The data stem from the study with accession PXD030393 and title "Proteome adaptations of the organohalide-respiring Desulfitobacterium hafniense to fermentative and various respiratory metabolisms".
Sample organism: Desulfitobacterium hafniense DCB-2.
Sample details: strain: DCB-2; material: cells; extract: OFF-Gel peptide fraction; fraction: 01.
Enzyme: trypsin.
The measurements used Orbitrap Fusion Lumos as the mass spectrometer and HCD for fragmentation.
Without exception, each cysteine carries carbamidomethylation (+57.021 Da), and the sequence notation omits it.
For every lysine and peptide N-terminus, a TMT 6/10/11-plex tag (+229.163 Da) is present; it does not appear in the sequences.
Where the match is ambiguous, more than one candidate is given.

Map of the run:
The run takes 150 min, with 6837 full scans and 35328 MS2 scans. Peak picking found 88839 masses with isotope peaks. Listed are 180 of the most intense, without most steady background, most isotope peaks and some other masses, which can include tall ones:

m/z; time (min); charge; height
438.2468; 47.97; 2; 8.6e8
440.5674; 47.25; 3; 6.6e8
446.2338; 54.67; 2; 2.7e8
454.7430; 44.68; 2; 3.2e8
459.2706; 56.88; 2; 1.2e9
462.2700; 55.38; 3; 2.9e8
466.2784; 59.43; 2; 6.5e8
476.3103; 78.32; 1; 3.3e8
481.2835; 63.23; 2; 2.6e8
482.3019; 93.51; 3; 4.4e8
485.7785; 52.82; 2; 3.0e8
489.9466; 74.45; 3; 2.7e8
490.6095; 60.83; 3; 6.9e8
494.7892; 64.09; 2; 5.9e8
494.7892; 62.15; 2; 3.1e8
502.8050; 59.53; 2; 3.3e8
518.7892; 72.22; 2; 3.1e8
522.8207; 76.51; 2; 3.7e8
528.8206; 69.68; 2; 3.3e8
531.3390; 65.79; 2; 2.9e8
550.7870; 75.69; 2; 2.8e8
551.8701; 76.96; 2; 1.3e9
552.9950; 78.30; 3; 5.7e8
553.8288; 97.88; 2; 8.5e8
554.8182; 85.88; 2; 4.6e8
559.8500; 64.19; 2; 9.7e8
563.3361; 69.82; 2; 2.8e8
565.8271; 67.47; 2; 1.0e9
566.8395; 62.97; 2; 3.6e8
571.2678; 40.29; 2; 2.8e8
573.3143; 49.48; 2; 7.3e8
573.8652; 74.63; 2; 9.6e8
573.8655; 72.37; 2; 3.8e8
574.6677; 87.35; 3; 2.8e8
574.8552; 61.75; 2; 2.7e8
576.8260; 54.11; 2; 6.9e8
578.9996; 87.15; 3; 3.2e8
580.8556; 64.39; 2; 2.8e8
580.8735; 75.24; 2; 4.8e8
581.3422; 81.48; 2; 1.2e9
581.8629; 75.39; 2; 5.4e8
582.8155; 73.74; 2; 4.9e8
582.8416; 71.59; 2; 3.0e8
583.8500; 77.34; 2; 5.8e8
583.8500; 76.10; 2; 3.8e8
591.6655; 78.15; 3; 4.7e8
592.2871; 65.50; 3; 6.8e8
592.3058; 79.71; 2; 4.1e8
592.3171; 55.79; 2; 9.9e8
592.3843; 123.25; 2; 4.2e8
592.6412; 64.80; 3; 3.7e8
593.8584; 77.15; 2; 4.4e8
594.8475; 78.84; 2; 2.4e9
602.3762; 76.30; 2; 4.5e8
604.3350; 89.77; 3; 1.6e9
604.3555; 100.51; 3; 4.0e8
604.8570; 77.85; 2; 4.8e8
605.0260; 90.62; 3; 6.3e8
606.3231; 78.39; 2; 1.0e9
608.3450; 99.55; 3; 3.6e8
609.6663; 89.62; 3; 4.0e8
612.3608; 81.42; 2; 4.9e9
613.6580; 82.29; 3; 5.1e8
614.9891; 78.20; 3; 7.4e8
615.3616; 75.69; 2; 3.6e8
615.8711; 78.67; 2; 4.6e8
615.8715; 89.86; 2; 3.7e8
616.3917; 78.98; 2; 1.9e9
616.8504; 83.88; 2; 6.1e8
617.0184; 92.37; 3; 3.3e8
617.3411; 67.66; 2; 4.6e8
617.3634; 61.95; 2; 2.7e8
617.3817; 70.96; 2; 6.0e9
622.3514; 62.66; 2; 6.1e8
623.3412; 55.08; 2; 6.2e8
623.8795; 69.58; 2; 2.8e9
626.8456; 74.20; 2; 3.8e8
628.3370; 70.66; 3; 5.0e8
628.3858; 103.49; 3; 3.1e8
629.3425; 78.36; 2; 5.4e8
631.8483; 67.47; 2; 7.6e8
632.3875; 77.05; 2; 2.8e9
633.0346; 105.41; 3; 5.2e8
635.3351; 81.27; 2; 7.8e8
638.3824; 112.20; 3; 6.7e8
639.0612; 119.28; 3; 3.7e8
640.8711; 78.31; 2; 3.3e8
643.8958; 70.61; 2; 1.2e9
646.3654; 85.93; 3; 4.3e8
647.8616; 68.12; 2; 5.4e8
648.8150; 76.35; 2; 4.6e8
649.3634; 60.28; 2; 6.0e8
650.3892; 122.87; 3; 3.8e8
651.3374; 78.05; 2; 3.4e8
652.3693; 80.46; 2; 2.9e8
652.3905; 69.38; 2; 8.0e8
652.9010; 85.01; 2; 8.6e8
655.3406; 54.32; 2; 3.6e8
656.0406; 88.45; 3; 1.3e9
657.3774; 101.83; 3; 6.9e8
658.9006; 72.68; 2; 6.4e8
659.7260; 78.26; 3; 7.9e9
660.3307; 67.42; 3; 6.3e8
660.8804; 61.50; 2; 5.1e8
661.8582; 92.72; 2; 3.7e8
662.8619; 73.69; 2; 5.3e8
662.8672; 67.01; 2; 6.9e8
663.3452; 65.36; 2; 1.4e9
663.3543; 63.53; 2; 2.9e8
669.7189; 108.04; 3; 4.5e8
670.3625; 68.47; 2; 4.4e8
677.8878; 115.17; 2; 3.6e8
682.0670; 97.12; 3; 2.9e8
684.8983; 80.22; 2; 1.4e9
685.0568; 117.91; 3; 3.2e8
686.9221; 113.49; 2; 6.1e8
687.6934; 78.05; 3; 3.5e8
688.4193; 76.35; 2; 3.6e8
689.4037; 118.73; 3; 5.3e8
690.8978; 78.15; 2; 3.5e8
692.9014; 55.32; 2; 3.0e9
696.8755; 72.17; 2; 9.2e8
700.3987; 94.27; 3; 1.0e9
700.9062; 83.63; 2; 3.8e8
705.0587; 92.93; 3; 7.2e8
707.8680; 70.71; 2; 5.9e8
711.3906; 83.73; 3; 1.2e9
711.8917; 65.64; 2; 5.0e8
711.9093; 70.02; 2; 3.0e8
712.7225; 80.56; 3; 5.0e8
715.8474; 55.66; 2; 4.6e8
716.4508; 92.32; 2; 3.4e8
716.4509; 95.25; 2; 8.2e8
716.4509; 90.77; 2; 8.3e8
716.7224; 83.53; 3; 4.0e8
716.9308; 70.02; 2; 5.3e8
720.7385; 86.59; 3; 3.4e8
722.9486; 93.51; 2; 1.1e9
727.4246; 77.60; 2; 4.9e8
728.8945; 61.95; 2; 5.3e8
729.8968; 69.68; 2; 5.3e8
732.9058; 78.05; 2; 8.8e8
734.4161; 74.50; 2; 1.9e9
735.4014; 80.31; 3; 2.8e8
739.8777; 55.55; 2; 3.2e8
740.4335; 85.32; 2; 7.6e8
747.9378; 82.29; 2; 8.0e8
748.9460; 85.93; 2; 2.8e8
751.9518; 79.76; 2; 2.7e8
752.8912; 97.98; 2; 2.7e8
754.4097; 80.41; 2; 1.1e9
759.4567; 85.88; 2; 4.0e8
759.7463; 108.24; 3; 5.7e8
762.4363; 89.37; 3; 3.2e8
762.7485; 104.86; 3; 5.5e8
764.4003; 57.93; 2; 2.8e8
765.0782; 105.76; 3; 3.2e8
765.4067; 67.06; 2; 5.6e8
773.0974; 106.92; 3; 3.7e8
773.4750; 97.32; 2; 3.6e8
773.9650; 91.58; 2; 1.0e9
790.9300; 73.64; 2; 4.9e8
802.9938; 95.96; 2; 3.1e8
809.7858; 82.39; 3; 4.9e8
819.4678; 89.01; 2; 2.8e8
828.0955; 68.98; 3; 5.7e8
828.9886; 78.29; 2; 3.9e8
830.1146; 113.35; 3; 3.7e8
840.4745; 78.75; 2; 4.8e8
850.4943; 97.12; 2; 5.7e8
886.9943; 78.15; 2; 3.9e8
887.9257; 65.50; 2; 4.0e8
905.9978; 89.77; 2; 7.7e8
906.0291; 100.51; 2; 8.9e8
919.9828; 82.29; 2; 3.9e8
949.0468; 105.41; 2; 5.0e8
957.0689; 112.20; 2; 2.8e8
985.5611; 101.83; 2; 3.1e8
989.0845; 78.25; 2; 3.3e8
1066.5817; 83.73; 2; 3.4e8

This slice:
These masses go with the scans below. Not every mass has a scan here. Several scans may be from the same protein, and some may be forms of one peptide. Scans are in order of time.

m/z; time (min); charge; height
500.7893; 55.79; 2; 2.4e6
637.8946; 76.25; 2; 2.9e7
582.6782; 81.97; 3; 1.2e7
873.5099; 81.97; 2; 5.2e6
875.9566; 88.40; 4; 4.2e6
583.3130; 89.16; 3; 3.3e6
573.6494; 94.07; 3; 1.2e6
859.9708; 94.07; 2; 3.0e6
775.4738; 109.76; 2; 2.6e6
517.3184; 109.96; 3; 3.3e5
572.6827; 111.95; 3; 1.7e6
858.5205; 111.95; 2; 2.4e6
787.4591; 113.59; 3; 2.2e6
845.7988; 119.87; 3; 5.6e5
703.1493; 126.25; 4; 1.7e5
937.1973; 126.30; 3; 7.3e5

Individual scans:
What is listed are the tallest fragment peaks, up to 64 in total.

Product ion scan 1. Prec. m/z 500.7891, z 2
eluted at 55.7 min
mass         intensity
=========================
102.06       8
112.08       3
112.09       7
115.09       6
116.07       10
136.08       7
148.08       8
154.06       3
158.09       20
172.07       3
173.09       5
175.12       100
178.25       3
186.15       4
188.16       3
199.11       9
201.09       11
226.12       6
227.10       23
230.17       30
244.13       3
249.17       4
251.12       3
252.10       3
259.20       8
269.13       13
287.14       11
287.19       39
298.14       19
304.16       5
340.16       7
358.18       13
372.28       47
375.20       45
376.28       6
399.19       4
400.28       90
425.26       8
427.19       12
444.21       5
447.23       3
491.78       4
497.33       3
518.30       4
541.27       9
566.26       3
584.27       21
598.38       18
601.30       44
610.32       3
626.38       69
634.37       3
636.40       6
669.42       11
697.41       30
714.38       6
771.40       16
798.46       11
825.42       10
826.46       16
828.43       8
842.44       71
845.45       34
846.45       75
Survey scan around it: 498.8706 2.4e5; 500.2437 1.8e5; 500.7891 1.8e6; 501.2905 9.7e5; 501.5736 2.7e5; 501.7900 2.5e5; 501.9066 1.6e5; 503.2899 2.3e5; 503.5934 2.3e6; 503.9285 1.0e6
Matched peaks: E immonium = 102.06, R-NH3 immonium = 112.09, y1-NH3+ = 158.09, internal-EA-CO = 173.09, y1+ = 175.12, internal-PE-CO = 199.11, internal-EA = 201.09, internal-PE = 227.10, cleaved tag = 230.17, a1+ = 259.20, y2-NH3+ = 287.14, b1+ = 287.19, internal-PEA = 298.14, y2+ = 304.16, y3-NH3+ = 358.18, a2+ = 372.28, y3+ = 375.20, b2+ = 400.28, internal-PEAE = 427.19, precursor-H2O++ = 491.78, b3+ = 497.33, y5-NH3+ = 584.27, a4+ = 598.38, y5+ = 601.30, b4+ = 626.38, a5+ = 669.42, b5+ = 697.41, y6+ = 714.38, a6+ = 798.46, b6+ = 826.46
Call: GIPEAER
Confidence: 0.99
Protein: Extracellular solute-binding protein family 3 (Dhaf_2296, B8FT93)

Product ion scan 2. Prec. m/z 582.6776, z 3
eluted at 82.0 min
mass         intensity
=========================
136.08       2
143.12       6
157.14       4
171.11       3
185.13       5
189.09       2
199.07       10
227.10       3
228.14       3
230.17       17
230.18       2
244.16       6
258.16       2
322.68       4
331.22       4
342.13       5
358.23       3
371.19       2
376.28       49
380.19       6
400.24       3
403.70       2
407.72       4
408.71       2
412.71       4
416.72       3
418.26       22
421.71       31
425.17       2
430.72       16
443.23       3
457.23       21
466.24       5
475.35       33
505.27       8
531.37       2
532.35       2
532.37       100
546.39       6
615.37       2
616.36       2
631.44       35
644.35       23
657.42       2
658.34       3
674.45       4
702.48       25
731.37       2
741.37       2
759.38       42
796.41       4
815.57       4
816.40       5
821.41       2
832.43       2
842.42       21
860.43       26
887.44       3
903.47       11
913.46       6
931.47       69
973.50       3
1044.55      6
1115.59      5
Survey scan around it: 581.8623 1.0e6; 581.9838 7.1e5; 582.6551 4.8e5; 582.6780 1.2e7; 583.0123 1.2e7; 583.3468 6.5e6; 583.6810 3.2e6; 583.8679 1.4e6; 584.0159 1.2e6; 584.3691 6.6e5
Matched peaks: internal-AV-CO = 143.12, internal-AI-CO = 157.14, internal-AV = 171.11, internal-AI = 185.13, internal-PE = 227.10, internal-AVG = 228.14, cleaved tag = 230.17, b1+ = 331.22, internal-PED = 342.13, y1+ = 376.28, b2-H2O+ = 400.24, b2+ = 418.26, y2+ = 475.35, y3+ = 532.37, a4+ = 616.36, y4+ = 631.44, b4+ = 644.35, y5+ = 702.48, b5-H2O+ = 741.37, b5+ = 759.38, y6+ = 815.57, a6+ = 832.43, b6-H2O+ = 842.42, b6+ = 860.43, a7+ = 903.47, b7-H2O+ = 913.46, b7+ = 931.47, b8+ = 1044.55, b9+ = 1115.59
Call: TSPEDTAIAVGVK
Confidence: 0.99
Protein: Extracellular solute-binding protein family 3 (Dhaf_2296, B8FT93)
Further peaks fit a co-eluting peptide: QM[Oxidation]PEEIVQAVK/3 at m/z 582.67, with b2+ = 505.27, y3+ = 546.39, y4+ = 674.45, b4+ = 731.37, b6+ = 973.50

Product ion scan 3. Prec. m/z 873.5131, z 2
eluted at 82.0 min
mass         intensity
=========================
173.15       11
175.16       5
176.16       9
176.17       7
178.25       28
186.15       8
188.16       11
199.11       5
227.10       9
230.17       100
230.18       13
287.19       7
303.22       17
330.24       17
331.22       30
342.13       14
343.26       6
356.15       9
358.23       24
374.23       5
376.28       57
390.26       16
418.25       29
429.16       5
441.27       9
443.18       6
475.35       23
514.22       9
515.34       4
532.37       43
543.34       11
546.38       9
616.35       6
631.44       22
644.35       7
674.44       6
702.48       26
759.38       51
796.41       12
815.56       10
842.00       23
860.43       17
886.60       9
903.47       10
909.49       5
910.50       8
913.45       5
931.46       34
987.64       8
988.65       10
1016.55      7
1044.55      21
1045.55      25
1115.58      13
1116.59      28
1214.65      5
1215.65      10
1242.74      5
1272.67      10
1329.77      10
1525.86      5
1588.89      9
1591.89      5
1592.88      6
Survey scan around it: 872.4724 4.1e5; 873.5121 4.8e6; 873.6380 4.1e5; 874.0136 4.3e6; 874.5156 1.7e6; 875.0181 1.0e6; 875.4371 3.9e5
Same neutral mass as scan 2, in a different charge state and at about the same time. Recurring here: that scan's b8+, b9+, y1+, y2+, y3+, y4+, y5+ and y6+.
Matched peaks: internal-PE-CO = 199.11, internal-PE = 227.10, cleaved tag = 230.17, a1+ = 303.22, b1+ = 331.22, internal-PED = 342.13, y1+ = 376.28, a2+ = 390.26, b2+ = 418.25, internal-SPED = 429.16, internal-PEDT = 443.18, y2+ = 475.35, internal-PEDTA = 514.22, y3-NH3+ = 515.34, y3+ = 532.37, a4+ = 616.35, y4+ = 631.44, b4+ = 644.35, y5+ = 702.48, b5+ = 759.38, y6+ = 815.56, b6+ = 860.43, y7+ = 886.60, a7+ = 903.47, b7-H2O+ = 913.45, b7+ = 931.46, y8+ = 987.64, a8+ = 1016.55, b8+ = 1044.55, b8+ iso1 = 1045.55, b9+ = 1115.58, b10+ = 1214.65
Call: TSPEDTAIAVGVK
Confidence: 0.99
Protein: Extracellular solute-binding protein family 3 (Dhaf_2296, B8FT93)

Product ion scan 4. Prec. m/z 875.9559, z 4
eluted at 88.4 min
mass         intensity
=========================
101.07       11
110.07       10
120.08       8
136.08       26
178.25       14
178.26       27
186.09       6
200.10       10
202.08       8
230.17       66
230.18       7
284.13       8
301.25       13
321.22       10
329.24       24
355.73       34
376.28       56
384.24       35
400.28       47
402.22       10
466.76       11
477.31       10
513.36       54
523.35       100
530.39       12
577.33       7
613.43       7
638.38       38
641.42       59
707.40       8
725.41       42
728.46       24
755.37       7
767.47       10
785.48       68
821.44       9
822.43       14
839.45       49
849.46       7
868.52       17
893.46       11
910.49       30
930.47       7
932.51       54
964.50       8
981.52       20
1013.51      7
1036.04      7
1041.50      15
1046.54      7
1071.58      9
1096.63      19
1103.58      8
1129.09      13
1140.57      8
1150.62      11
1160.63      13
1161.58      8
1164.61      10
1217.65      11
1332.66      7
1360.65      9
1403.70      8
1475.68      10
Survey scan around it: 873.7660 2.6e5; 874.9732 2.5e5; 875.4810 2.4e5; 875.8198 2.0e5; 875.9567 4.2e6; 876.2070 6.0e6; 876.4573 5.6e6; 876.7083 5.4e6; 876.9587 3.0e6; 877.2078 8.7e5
Matched peaks: Q immonium = 101.07, F immonium = 120.08, Y immonium = 136.08, internal-AN = 186.09, internal-AQ = 200.10, internal-NS = 202.08, cleaved tag = 230.17, internal-PEG = 284.13, a1+ = 301.25, b1+ = 329.24, y1+ = 376.28, b2+ = 400.28, b3+ = 513.36, y2+ = 523.35, a4+ = 613.43, y3+ = 638.38, b4+ = 641.42, y4-H2O+ = 707.40, y4+ = 725.41, b5+ = 728.46, b6-H2O+ = 767.47, b6+ = 785.48, y5-H2O+ = 821.44, y5-NH3+ = 822.43, y5+ = 839.45, b7-CH4SO+ = 868.52, y6-NH3+ = 893.46, y6+ = 910.49, b7+ = 932.51, y7-NH3+ = 964.50, y7+ = 981.52, b9-CH4SO+ = 1096.63, b9+ = 1160.63, b10+ = 1217.65
Call: VALQSGM[Oxidation]IDGYVSERPEGVSAQAANSDFK
Confidence: 0.99
Protein: Extracellular solute-binding protein family 3 (Dhaf_2296, B8FT93)

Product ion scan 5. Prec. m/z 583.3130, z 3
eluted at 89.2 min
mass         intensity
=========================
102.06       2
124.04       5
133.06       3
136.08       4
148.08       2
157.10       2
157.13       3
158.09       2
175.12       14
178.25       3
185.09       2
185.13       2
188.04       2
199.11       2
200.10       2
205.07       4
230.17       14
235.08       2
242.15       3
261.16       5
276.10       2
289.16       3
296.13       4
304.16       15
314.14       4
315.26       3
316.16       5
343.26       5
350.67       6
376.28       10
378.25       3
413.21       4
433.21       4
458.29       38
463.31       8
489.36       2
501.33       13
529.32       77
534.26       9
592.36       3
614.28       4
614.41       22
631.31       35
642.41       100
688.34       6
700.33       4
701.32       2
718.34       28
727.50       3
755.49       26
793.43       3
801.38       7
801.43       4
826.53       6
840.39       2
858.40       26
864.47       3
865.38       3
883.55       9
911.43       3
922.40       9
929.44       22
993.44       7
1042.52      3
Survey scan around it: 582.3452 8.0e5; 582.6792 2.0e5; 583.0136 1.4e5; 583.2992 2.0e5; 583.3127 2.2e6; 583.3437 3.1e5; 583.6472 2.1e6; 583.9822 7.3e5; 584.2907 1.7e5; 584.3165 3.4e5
Matched peaks: E immonium = 102.06, internal-SP-CO = 157.10, internal-AI-CO = 157.13, y1-NH3+ = 158.09, y1+ = 175.12, internal-SP = 185.09, internal-AI = 185.13, internal-PT = 199.11, internal-GM[Oxidation] = 205.07, cleaved tag = 230.17, internal-M[Oxidation]S = 235.08, internal-IAG = 242.15, internal-AGM[Oxidation] = 276.10, y2+ = 304.16, a1+ = 315.26, y5++ = 316.16, b1+ = 343.26, y6-H2O++ = 350.67, y3+ = 433.21, b2+ = 458.29, a3+ = 501.33, b3+ = 529.32, y4+ = 534.26, y5-NH3+ = 614.28, a4+ = 614.41, y5+ = 631.31, b4+ = 642.41, y6-H2O+ = 700.33, y6-NH3+ = 701.32, y6+ = 718.34, a5+ = 727.50, b5+ = 755.49, y7-CH4SO+ = 801.38, b6+ = 826.53, y8-CH4SO+ = 858.40, y7+ = 865.38, b7+ = 883.55, y8+ = 922.40, y9-CH4SO+ = 929.44, y9+ = 993.44, y10-CH4SO+ = 1042.52
Call: IDAIIAGM[Oxidation]SPTEER
Confidence: 0.99
Protein: Extracellular solute-binding protein family 3 (Dhaf_2296, B8FT93)

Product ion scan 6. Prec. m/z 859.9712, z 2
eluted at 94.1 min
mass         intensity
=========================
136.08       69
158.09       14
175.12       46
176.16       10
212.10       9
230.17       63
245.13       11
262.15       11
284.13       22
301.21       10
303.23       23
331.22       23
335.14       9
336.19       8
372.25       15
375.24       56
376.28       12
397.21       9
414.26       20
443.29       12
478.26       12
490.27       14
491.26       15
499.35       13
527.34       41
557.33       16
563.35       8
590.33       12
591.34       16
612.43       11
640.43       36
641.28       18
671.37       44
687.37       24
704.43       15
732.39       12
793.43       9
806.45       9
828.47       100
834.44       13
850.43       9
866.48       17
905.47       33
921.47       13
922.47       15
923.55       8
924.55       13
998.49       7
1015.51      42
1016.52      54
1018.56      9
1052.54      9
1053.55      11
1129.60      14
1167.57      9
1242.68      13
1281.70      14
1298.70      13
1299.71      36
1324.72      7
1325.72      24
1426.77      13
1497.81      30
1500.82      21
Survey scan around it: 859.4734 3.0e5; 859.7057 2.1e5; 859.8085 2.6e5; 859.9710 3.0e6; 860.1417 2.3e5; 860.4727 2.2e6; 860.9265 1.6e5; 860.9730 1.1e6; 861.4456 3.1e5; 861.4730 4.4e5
Matched peaks: y1-NH3+ = 158.09, y1+ = 175.12, cleaved tag = 230.17, y2-NH3+ = 245.13, y2+ = 262.15, internal-PGE = 284.13, a1+ = 303.23, b1+ = 331.22, y3+ = 375.24, internal-LPGE = 397.21, b2-CH4SO+ = 414.26, b2+ = 478.26, y4+ = 490.27, b3-CH4SO+ = 527.34, a3+ = 563.35, b3+ = 591.34, b4-CH4SO+ = 640.43, internal-PGEIED = 641.28, b4+ = 704.43, y6+ = 732.39, b7-CH4SO+ = 923.55, y9-NH3+ = 998.49, y9+ = 1015.51, y12-CH4SO+ = 1324.72
Call: TM[Oxidation]LLPGEIEDISR
Confidence: 0.99
Protein: XkdN-like protein (Dhaf_4806, B8FZ49)

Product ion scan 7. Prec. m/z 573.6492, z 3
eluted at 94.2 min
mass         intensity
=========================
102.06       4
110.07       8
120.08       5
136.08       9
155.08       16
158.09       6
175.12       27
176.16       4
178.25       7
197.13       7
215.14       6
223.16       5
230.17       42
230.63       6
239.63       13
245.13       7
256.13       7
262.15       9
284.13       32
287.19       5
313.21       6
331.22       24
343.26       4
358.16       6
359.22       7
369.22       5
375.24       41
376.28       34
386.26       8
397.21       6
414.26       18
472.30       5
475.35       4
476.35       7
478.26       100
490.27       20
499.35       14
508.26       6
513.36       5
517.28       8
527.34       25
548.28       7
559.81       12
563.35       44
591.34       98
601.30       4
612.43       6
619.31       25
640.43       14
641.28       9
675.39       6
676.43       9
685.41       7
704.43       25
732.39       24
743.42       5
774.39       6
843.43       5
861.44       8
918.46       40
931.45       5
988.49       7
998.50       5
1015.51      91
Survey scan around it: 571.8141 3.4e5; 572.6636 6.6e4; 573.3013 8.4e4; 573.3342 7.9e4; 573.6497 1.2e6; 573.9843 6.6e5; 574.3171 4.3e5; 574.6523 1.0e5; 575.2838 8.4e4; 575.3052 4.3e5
The same neutral mass as scan 6, at another charge and at about the same time. Shared peaks include that scan's b3+, b4+, y1+, y2+, y3+, y4+, y6+ and y9+.
Matched peaks: E immonium = 102.06, internal-PG = 155.08, y1-NH3+ = 158.09, y1+ = 175.12, cleaved tag = 230.17, y2-NH3+ = 245.13, y2+ = 262.15, internal-PGE = 284.13, b1+ = 331.22, internal-IED = 358.16, y3+ = 375.24, internal-LPGE = 397.21, b2-CH4SO+ = 414.26, b2+ = 478.26, y4+ = 490.27, y9++ = 508.26, b3-CH4SO+ = 527.34, a3+ = 563.35, b3+ = 591.34, y5-H2O+ = 601.30, y5+ = 619.31, b4-CH4SO+ = 640.43, internal-PGEIED = 641.28, a4+ = 676.43, b4+ = 704.43, y6+ = 732.39, y7-H2O+ = 843.43, y7+ = 861.44, y8+ = 918.46, y9+ = 1015.51
Call: TM[Oxidation]LLPGEIEDISR
Confidence: 0.99
Protein: XkdN-like protein (Dhaf_4806, B8FZ49)

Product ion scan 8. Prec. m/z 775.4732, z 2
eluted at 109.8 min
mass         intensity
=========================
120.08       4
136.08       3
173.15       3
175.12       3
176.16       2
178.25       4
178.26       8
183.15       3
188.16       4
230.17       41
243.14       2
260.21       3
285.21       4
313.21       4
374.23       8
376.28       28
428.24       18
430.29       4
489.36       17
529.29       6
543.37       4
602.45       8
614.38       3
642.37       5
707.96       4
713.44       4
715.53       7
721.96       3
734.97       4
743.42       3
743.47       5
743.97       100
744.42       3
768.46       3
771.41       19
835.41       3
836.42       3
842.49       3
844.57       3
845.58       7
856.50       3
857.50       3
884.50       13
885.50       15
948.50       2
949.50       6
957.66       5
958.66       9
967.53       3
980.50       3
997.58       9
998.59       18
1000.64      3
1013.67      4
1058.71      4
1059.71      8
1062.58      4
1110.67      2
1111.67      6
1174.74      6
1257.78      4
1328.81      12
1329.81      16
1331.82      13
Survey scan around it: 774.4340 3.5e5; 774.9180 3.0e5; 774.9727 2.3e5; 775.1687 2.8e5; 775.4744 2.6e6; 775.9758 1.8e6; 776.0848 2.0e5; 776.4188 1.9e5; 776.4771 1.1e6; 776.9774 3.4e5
Matched peaks: cleaved tag = 230.17, y1+ = 376.28, b2-CH4SO+ = 428.24, y2+ = 489.36, b3-CH4SO+ = 529.29, y3+ = 602.45, b4-CH4SO+ = 642.37, y4+ = 715.53, precursor-CH4SO++ = 743.47, b5-CH4SO+ = 771.41, b5+ = 835.41, y5+ = 844.57, b6-CH4SO+ = 884.50, b6-CH4SO+ iso1 = 885.50, b6+ = 948.50, y6+ = 957.66, b7-CH4SO+ = 997.58, y7+ = 1058.71, b8-CH4SO+ = 1110.67
Call: M[Oxidation]DTLELLLK
Confidence: 0.90
Protein: XkdN-like protein (Dhaf_4806, B8FZ49)

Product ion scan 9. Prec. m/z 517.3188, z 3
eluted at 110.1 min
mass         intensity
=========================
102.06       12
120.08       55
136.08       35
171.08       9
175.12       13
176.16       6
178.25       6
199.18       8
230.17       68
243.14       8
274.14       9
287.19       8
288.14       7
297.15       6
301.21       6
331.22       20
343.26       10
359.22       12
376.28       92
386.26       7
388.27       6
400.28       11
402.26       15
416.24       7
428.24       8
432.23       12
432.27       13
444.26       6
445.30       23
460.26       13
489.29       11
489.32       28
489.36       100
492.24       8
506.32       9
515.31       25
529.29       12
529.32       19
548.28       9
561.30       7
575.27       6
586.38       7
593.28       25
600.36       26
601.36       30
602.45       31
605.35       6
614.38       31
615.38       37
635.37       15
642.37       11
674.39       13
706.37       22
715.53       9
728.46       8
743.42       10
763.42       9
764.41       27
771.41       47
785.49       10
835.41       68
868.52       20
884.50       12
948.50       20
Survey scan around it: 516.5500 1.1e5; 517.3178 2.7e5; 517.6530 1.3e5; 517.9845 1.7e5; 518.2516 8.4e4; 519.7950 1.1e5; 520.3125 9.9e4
The same neutral mass as scan 8, in a different charge state and at about the same time. Shared peaks include scan 8's b5+, b6+, y1+, y2+, y3+ and y4+.
Matched peaks: E immonium = 102.06, cleaved tag = 230.17, y1+ = 376.28, b2-CH4SO+ = 428.24, y2+ = 489.36, b2+ = 492.24, b3-CH4SO+ = 529.29, b3-H2O+ = 575.27, b3+ = 593.28, y3+ = 602.45, b4-CH4SO+ = 642.37, b4+ = 706.37, y4+ = 715.53, b5-CH4SO+ = 771.41, b5+ = 835.41, b6-CH4SO+ = 884.50, b6+ = 948.50
Call: M[Oxidation]DTLELLLK
Confidence: 0.99
Protein: XkdN-like protein (Dhaf_4806, B8FZ49)

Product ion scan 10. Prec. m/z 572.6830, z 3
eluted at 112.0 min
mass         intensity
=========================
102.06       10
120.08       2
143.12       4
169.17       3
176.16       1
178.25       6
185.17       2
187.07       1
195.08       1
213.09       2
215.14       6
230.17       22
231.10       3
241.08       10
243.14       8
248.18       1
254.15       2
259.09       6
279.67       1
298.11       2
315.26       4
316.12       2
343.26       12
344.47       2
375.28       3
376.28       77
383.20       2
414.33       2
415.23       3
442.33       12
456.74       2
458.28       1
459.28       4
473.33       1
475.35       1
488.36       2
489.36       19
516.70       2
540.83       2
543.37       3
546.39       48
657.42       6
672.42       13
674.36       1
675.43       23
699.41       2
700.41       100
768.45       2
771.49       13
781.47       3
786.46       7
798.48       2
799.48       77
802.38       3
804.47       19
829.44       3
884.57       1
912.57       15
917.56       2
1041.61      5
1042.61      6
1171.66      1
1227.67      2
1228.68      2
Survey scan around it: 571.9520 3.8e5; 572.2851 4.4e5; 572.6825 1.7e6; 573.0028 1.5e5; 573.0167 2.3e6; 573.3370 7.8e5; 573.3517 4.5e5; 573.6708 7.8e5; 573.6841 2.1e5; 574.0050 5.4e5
Matched peaks: E immonium = 102.06, internal-EG = 187.07, internal-IE-CO = 215.14, cleaved tag = 230.17, internal-EE-CO = 231.10, internal-EE-H2O = 241.08, internal-IE = 243.14, internal-EE = 259.09, internal-EEG-H2O = 298.11, a1+ = 315.26, internal-EEG = 316.12, b1+ = 343.26, y1+ = 376.28, a2+ = 414.33, b2+ = 442.33, y6++ = 459.28, y2+ = 489.36, a3+ = 543.37, y3+ = 546.39, y4-H2O+ = 657.42, a4+ = 672.42, y4+ = 675.43, b4+ = 700.41, a5+ = 771.49, b5-H2O+ = 781.47, y5-H2O+ = 786.46, b5+ = 799.48, y5+ = 804.47, a6+ = 884.57, b6+ = 912.57, y6+ = 917.56, b7+ = 1041.61, b7+ iso1 = 1042.61, b9+ = 1227.67, b9+ iso1 = 1228.68
Call: LVEEVIEEGIK
Confidence: 0.99
Protein: Transcriptional regulator, TetR family (Dhaf_4533, B8FWN6)

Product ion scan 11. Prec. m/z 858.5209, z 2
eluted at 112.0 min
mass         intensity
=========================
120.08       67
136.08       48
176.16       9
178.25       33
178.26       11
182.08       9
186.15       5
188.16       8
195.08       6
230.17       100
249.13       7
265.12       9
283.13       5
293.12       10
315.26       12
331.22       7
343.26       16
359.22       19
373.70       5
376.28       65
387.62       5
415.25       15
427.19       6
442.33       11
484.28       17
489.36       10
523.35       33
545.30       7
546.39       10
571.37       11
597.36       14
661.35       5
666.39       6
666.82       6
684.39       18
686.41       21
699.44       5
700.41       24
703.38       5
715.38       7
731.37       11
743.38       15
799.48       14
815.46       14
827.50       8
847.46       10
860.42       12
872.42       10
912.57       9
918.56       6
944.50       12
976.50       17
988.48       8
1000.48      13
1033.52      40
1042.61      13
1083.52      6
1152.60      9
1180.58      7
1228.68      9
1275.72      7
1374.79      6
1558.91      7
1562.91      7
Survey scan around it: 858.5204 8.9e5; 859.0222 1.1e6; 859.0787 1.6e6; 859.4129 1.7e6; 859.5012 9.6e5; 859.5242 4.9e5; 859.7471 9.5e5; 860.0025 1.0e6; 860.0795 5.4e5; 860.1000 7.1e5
The same neutral mass as scan 10, in a different charge state and at about the same time. The peaks in common include that scan's b1+, b2+, b4+, b5+, b6+, y1+, y2+ and y3+.
Matched peaks: cleaved tag = 230.17, a1+ = 315.26, b1+ = 343.26, y1+ = 376.28, b2+ = 442.33, y2+ = 489.36, y3+ = 546.39, b3+ = 571.37, b4+ = 700.41, b5+ = 799.48, b6+ = 912.57
Call: LVEEVIEEGIK
Confidence: 0.99
Protein: Transcriptional regulator, TetR family (Dhaf_4533, B8FWN6)

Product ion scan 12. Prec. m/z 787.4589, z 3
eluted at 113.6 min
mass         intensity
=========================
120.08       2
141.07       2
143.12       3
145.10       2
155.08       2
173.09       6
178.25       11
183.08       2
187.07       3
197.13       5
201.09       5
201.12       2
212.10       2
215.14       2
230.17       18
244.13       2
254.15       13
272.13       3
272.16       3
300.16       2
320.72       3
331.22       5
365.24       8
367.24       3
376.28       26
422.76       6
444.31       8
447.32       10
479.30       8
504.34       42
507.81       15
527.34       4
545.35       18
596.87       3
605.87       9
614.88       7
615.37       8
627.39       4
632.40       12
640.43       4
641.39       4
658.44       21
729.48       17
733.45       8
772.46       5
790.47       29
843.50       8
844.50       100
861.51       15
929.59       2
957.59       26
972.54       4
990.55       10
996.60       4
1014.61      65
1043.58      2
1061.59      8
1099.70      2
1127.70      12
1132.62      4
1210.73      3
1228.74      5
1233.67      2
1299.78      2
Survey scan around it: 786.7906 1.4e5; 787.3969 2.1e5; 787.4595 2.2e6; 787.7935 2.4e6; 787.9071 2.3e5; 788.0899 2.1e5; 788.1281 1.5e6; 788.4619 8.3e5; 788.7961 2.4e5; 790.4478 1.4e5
Matched peaks: internal-TA-CO = 145.10, internal-TA-H2O = 155.08, internal-TA = 173.09, internal-AE-H2O = 183.08, internal-AD = 187.07, internal-LT-H2O = 197.13, internal-AE = 201.09, internal-LT = 215.14, cleaved tag = 230.17, internal-TAA = 244.13, internal-GLT-H2O = 254.15, internal-AAE = 272.13, internal-GLT = 272.16, internal-LAD = 300.16, b1+ = 331.22, y1+ = 376.28, b2+ = 444.31, y2+ = 447.32, y3+ = 504.34, b3-H2O+ = 527.34, b3+ = 545.35, y4-NH3+ = 615.37, y4+ = 632.40, b4-H2O+ = 640.43, b4+ = 658.44, b5+ = 729.48, y5+ = 733.45, y6-H2O+ = 772.46, y6+ = 790.47, y7-H2O+ = 843.50, b6+ = 844.50, y7+ = 861.51, a7+ = 929.59, b7+ = 957.59, y8-H2O+ = 972.54, y8+ = 990.55, b8-H2O+ = 996.60, b8+ = 1014.61, y9-H2O+ = 1043.58, y9+ = 1061.59, a9+ = 1099.70, b9+ = 1127.70, y10+ = 1132.62, b10-H2O+ = 1210.73, b10+ = 1228.74, y11+ = 1233.67, b11+ = 1299.78
Call: TLTLADLGLTAAEAGTQGAK
Confidence: 0.99
Protein: Electron transfer flavoprotein subunit beta (Dhaf_4535, B8FWN8)

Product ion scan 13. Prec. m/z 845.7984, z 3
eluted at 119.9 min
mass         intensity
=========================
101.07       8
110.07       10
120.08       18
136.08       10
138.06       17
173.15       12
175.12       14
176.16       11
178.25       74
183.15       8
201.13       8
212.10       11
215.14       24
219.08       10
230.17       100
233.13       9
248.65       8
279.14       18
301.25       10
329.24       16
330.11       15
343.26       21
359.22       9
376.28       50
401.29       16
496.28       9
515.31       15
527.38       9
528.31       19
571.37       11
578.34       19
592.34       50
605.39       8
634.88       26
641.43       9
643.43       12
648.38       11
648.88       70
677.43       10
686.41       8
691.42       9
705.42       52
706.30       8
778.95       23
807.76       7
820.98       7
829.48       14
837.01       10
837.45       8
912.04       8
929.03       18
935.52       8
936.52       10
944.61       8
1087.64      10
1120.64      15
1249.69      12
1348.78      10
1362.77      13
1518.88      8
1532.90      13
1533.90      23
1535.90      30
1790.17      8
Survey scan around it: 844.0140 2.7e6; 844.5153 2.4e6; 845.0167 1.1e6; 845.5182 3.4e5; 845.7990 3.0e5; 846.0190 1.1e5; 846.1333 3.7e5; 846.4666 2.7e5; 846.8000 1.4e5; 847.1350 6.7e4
Matched peaks: no ion series assigned
Call: no peptide assigned

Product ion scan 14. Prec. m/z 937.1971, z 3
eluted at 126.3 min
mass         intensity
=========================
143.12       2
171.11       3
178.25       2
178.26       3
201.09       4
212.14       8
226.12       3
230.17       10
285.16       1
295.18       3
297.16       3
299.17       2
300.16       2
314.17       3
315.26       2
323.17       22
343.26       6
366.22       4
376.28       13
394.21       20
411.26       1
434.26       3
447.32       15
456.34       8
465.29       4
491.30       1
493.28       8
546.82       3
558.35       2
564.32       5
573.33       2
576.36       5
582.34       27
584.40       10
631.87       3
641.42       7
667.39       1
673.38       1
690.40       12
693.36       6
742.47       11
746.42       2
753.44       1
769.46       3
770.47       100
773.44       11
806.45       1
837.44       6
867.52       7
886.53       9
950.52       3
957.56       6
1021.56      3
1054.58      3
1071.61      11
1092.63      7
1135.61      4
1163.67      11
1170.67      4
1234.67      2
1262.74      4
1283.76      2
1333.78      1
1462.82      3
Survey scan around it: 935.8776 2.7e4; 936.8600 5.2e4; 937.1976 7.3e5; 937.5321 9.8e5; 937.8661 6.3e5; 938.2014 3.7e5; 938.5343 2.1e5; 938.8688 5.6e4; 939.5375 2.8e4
Matched peaks: internal-AV-CO = 143.12, internal-AV = 171.11, internal-AE = 201.09, internal-PQ = 226.12, cleaved tag = 230.17, internal-VNA = 285.16, internal-PQA = 297.16, internal-IQG = 299.17, internal-VAE = 300.16, internal-AEL = 314.17, a1+ = 315.26, internal-PPQ = 323.17, b1+ = 343.26, y1+ = 376.28, internal-PPQA = 394.21, y2+ = 447.32, b2+ = 456.34, internal-PPQAV = 493.28, y3-H2O+ = 558.35, internal-PPQAVA = 564.32, y3+ = 576.36, b3+ = 584.40, b4+ = 641.42, y4-NH3+ = 673.38, y4+ = 690.40, a5+ = 742.47, b5-NH3+ = 753.44, b5+ = 770.47, y5-CH4SO+ = 773.44, y5+ = 837.44, b6+ = 867.52, y6-CH4SO+ = 886.53, y6+ = 950.52, y7-CH4SO+ = 957.56, y7+ = 1021.56, y8-CH4SO+ = 1071.61, b8+ = 1092.63, y8+ = 1135.61, b9+ = 1163.67, y9-CH4SO+ = 1170.67, y9+ = 1234.67, b10+ = 1262.74, y10-CH4SO+ = 1283.76, b11+ = 1333.78, b12+ = 1462.82
Call: LIQGEPPQAVAELVNALM[Oxidation]NEAK
Confidence: 0.99
Protein: Electron transfer flavoprotein subunit beta (Dhaf_4535, B8FWN8)

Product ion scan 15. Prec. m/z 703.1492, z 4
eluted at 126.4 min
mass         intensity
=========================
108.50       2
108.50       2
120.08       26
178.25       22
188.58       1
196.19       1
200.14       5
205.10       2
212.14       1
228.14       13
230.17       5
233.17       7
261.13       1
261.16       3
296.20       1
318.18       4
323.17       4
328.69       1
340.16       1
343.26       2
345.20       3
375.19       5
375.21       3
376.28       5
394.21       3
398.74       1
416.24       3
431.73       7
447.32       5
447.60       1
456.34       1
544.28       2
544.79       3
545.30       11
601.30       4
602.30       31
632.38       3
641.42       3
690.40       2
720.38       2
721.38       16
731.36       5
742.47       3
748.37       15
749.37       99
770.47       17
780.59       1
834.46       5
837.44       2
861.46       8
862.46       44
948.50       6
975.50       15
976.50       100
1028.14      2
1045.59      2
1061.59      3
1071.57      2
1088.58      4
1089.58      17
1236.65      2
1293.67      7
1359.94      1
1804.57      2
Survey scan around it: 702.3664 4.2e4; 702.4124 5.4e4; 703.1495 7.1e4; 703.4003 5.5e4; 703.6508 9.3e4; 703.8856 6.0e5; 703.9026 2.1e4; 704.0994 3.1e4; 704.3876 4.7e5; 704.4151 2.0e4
The same neutral mass as scan 14, at another charge and at about the same time. Shared peaks include that scan's b1+, b2+, b4+, b5+, y1+, y2+, y4+ and y5+.
Matched peaks: cleaved tag = 230.17, b1+ = 343.26, y1+ = 376.28, y2+ = 447.32, b2+ = 456.34, b4+ = 641.42, y4+ = 690.40, a5+ = 742.47, b5+ = 770.47, y5+ = 837.44
Call: LIQGEPPQAVAELVNALM[Oxidation]NEAK
Confidence: 0.90
Protein: Electron transfer flavoprotein subunit beta (Dhaf_4535, B8FWN8)

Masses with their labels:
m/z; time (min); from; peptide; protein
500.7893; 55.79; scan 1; GIPEAER; Extracellular solute-binding protein family 3 (B8FT93)
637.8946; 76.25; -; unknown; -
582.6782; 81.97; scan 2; TSPEDTAIAVGVK; Extracellular solute-binding protein family 3 (B8FT93)
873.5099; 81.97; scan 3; TSPEDTAIAVGVK; Extracellular solute-binding protein family 3 (B8FT93)
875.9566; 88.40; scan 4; VALQSGM[Oxidation]IDGYVSERPEGVSAQAANSDFK; Extracellular solute-binding protein family 3 (B8FT93)
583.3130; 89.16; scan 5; IDAIIAGM[Oxidation]SPTEER; Extracellular solute-binding protein family 3 (B8FT93)
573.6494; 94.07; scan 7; TM[Oxidation]LLPGEIEDISR; XkdN-like protein (B8FZ49)
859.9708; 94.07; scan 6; TM[Oxidation]LLPGEIEDISR; XkdN-like protein (B8FZ49)
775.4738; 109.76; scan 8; M[Oxidation]DTLELLLK; XkdN-like protein (B8FZ49)
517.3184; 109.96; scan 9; M[Oxidation]DTLELLLK; XkdN-like protein (B8FZ49)
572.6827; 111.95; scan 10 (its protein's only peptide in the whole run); LVEEVIEEGIK; Transcriptional regulator, TetR family (B8FWN6) (rests on one peptide)
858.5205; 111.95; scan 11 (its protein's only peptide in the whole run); LVEEVIEEGIK; Transcriptional regulator, TetR family (B8FWN6) (rests on one peptide)
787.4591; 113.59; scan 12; TLTLADLGLTAAEAGTQGAK; Electron transfer flavoprotein subunit beta (B8FWN8)
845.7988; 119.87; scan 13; unknown; -
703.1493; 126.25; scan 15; LIQGEPPQAVAELVNALM[Oxidation]NEAK; Electron transfer flavoprotein subunit beta (B8FWN8)
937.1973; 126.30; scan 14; LIQGEPPQAVAELVNALM[Oxidation]NEAK; Electron transfer flavoprotein subunit beta (B8FWN8)

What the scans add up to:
- Scans 1, 2, 3, 4 and 5: 4 peptides of Extracellular solute-binding protein family 3 (Dhaf_2296, B8FT93). These scans cover residues 112-125, 196-224, 234-246 and 261-267 of its 282 residues.
- Scans 6, 7, 8 and 9: 2 peptides of XkdN-like protein (Dhaf_4806, B8FZ49). These scans cover residues 1-9 and 91-103 of its 122 residues.
- Scans 12, 14 and 15: 2 peptides of Electron transfer flavoprotein subunit beta (Dhaf_4535, B8FWN8). These scans cover residues 201-220 and 237-258 of its 260 residues.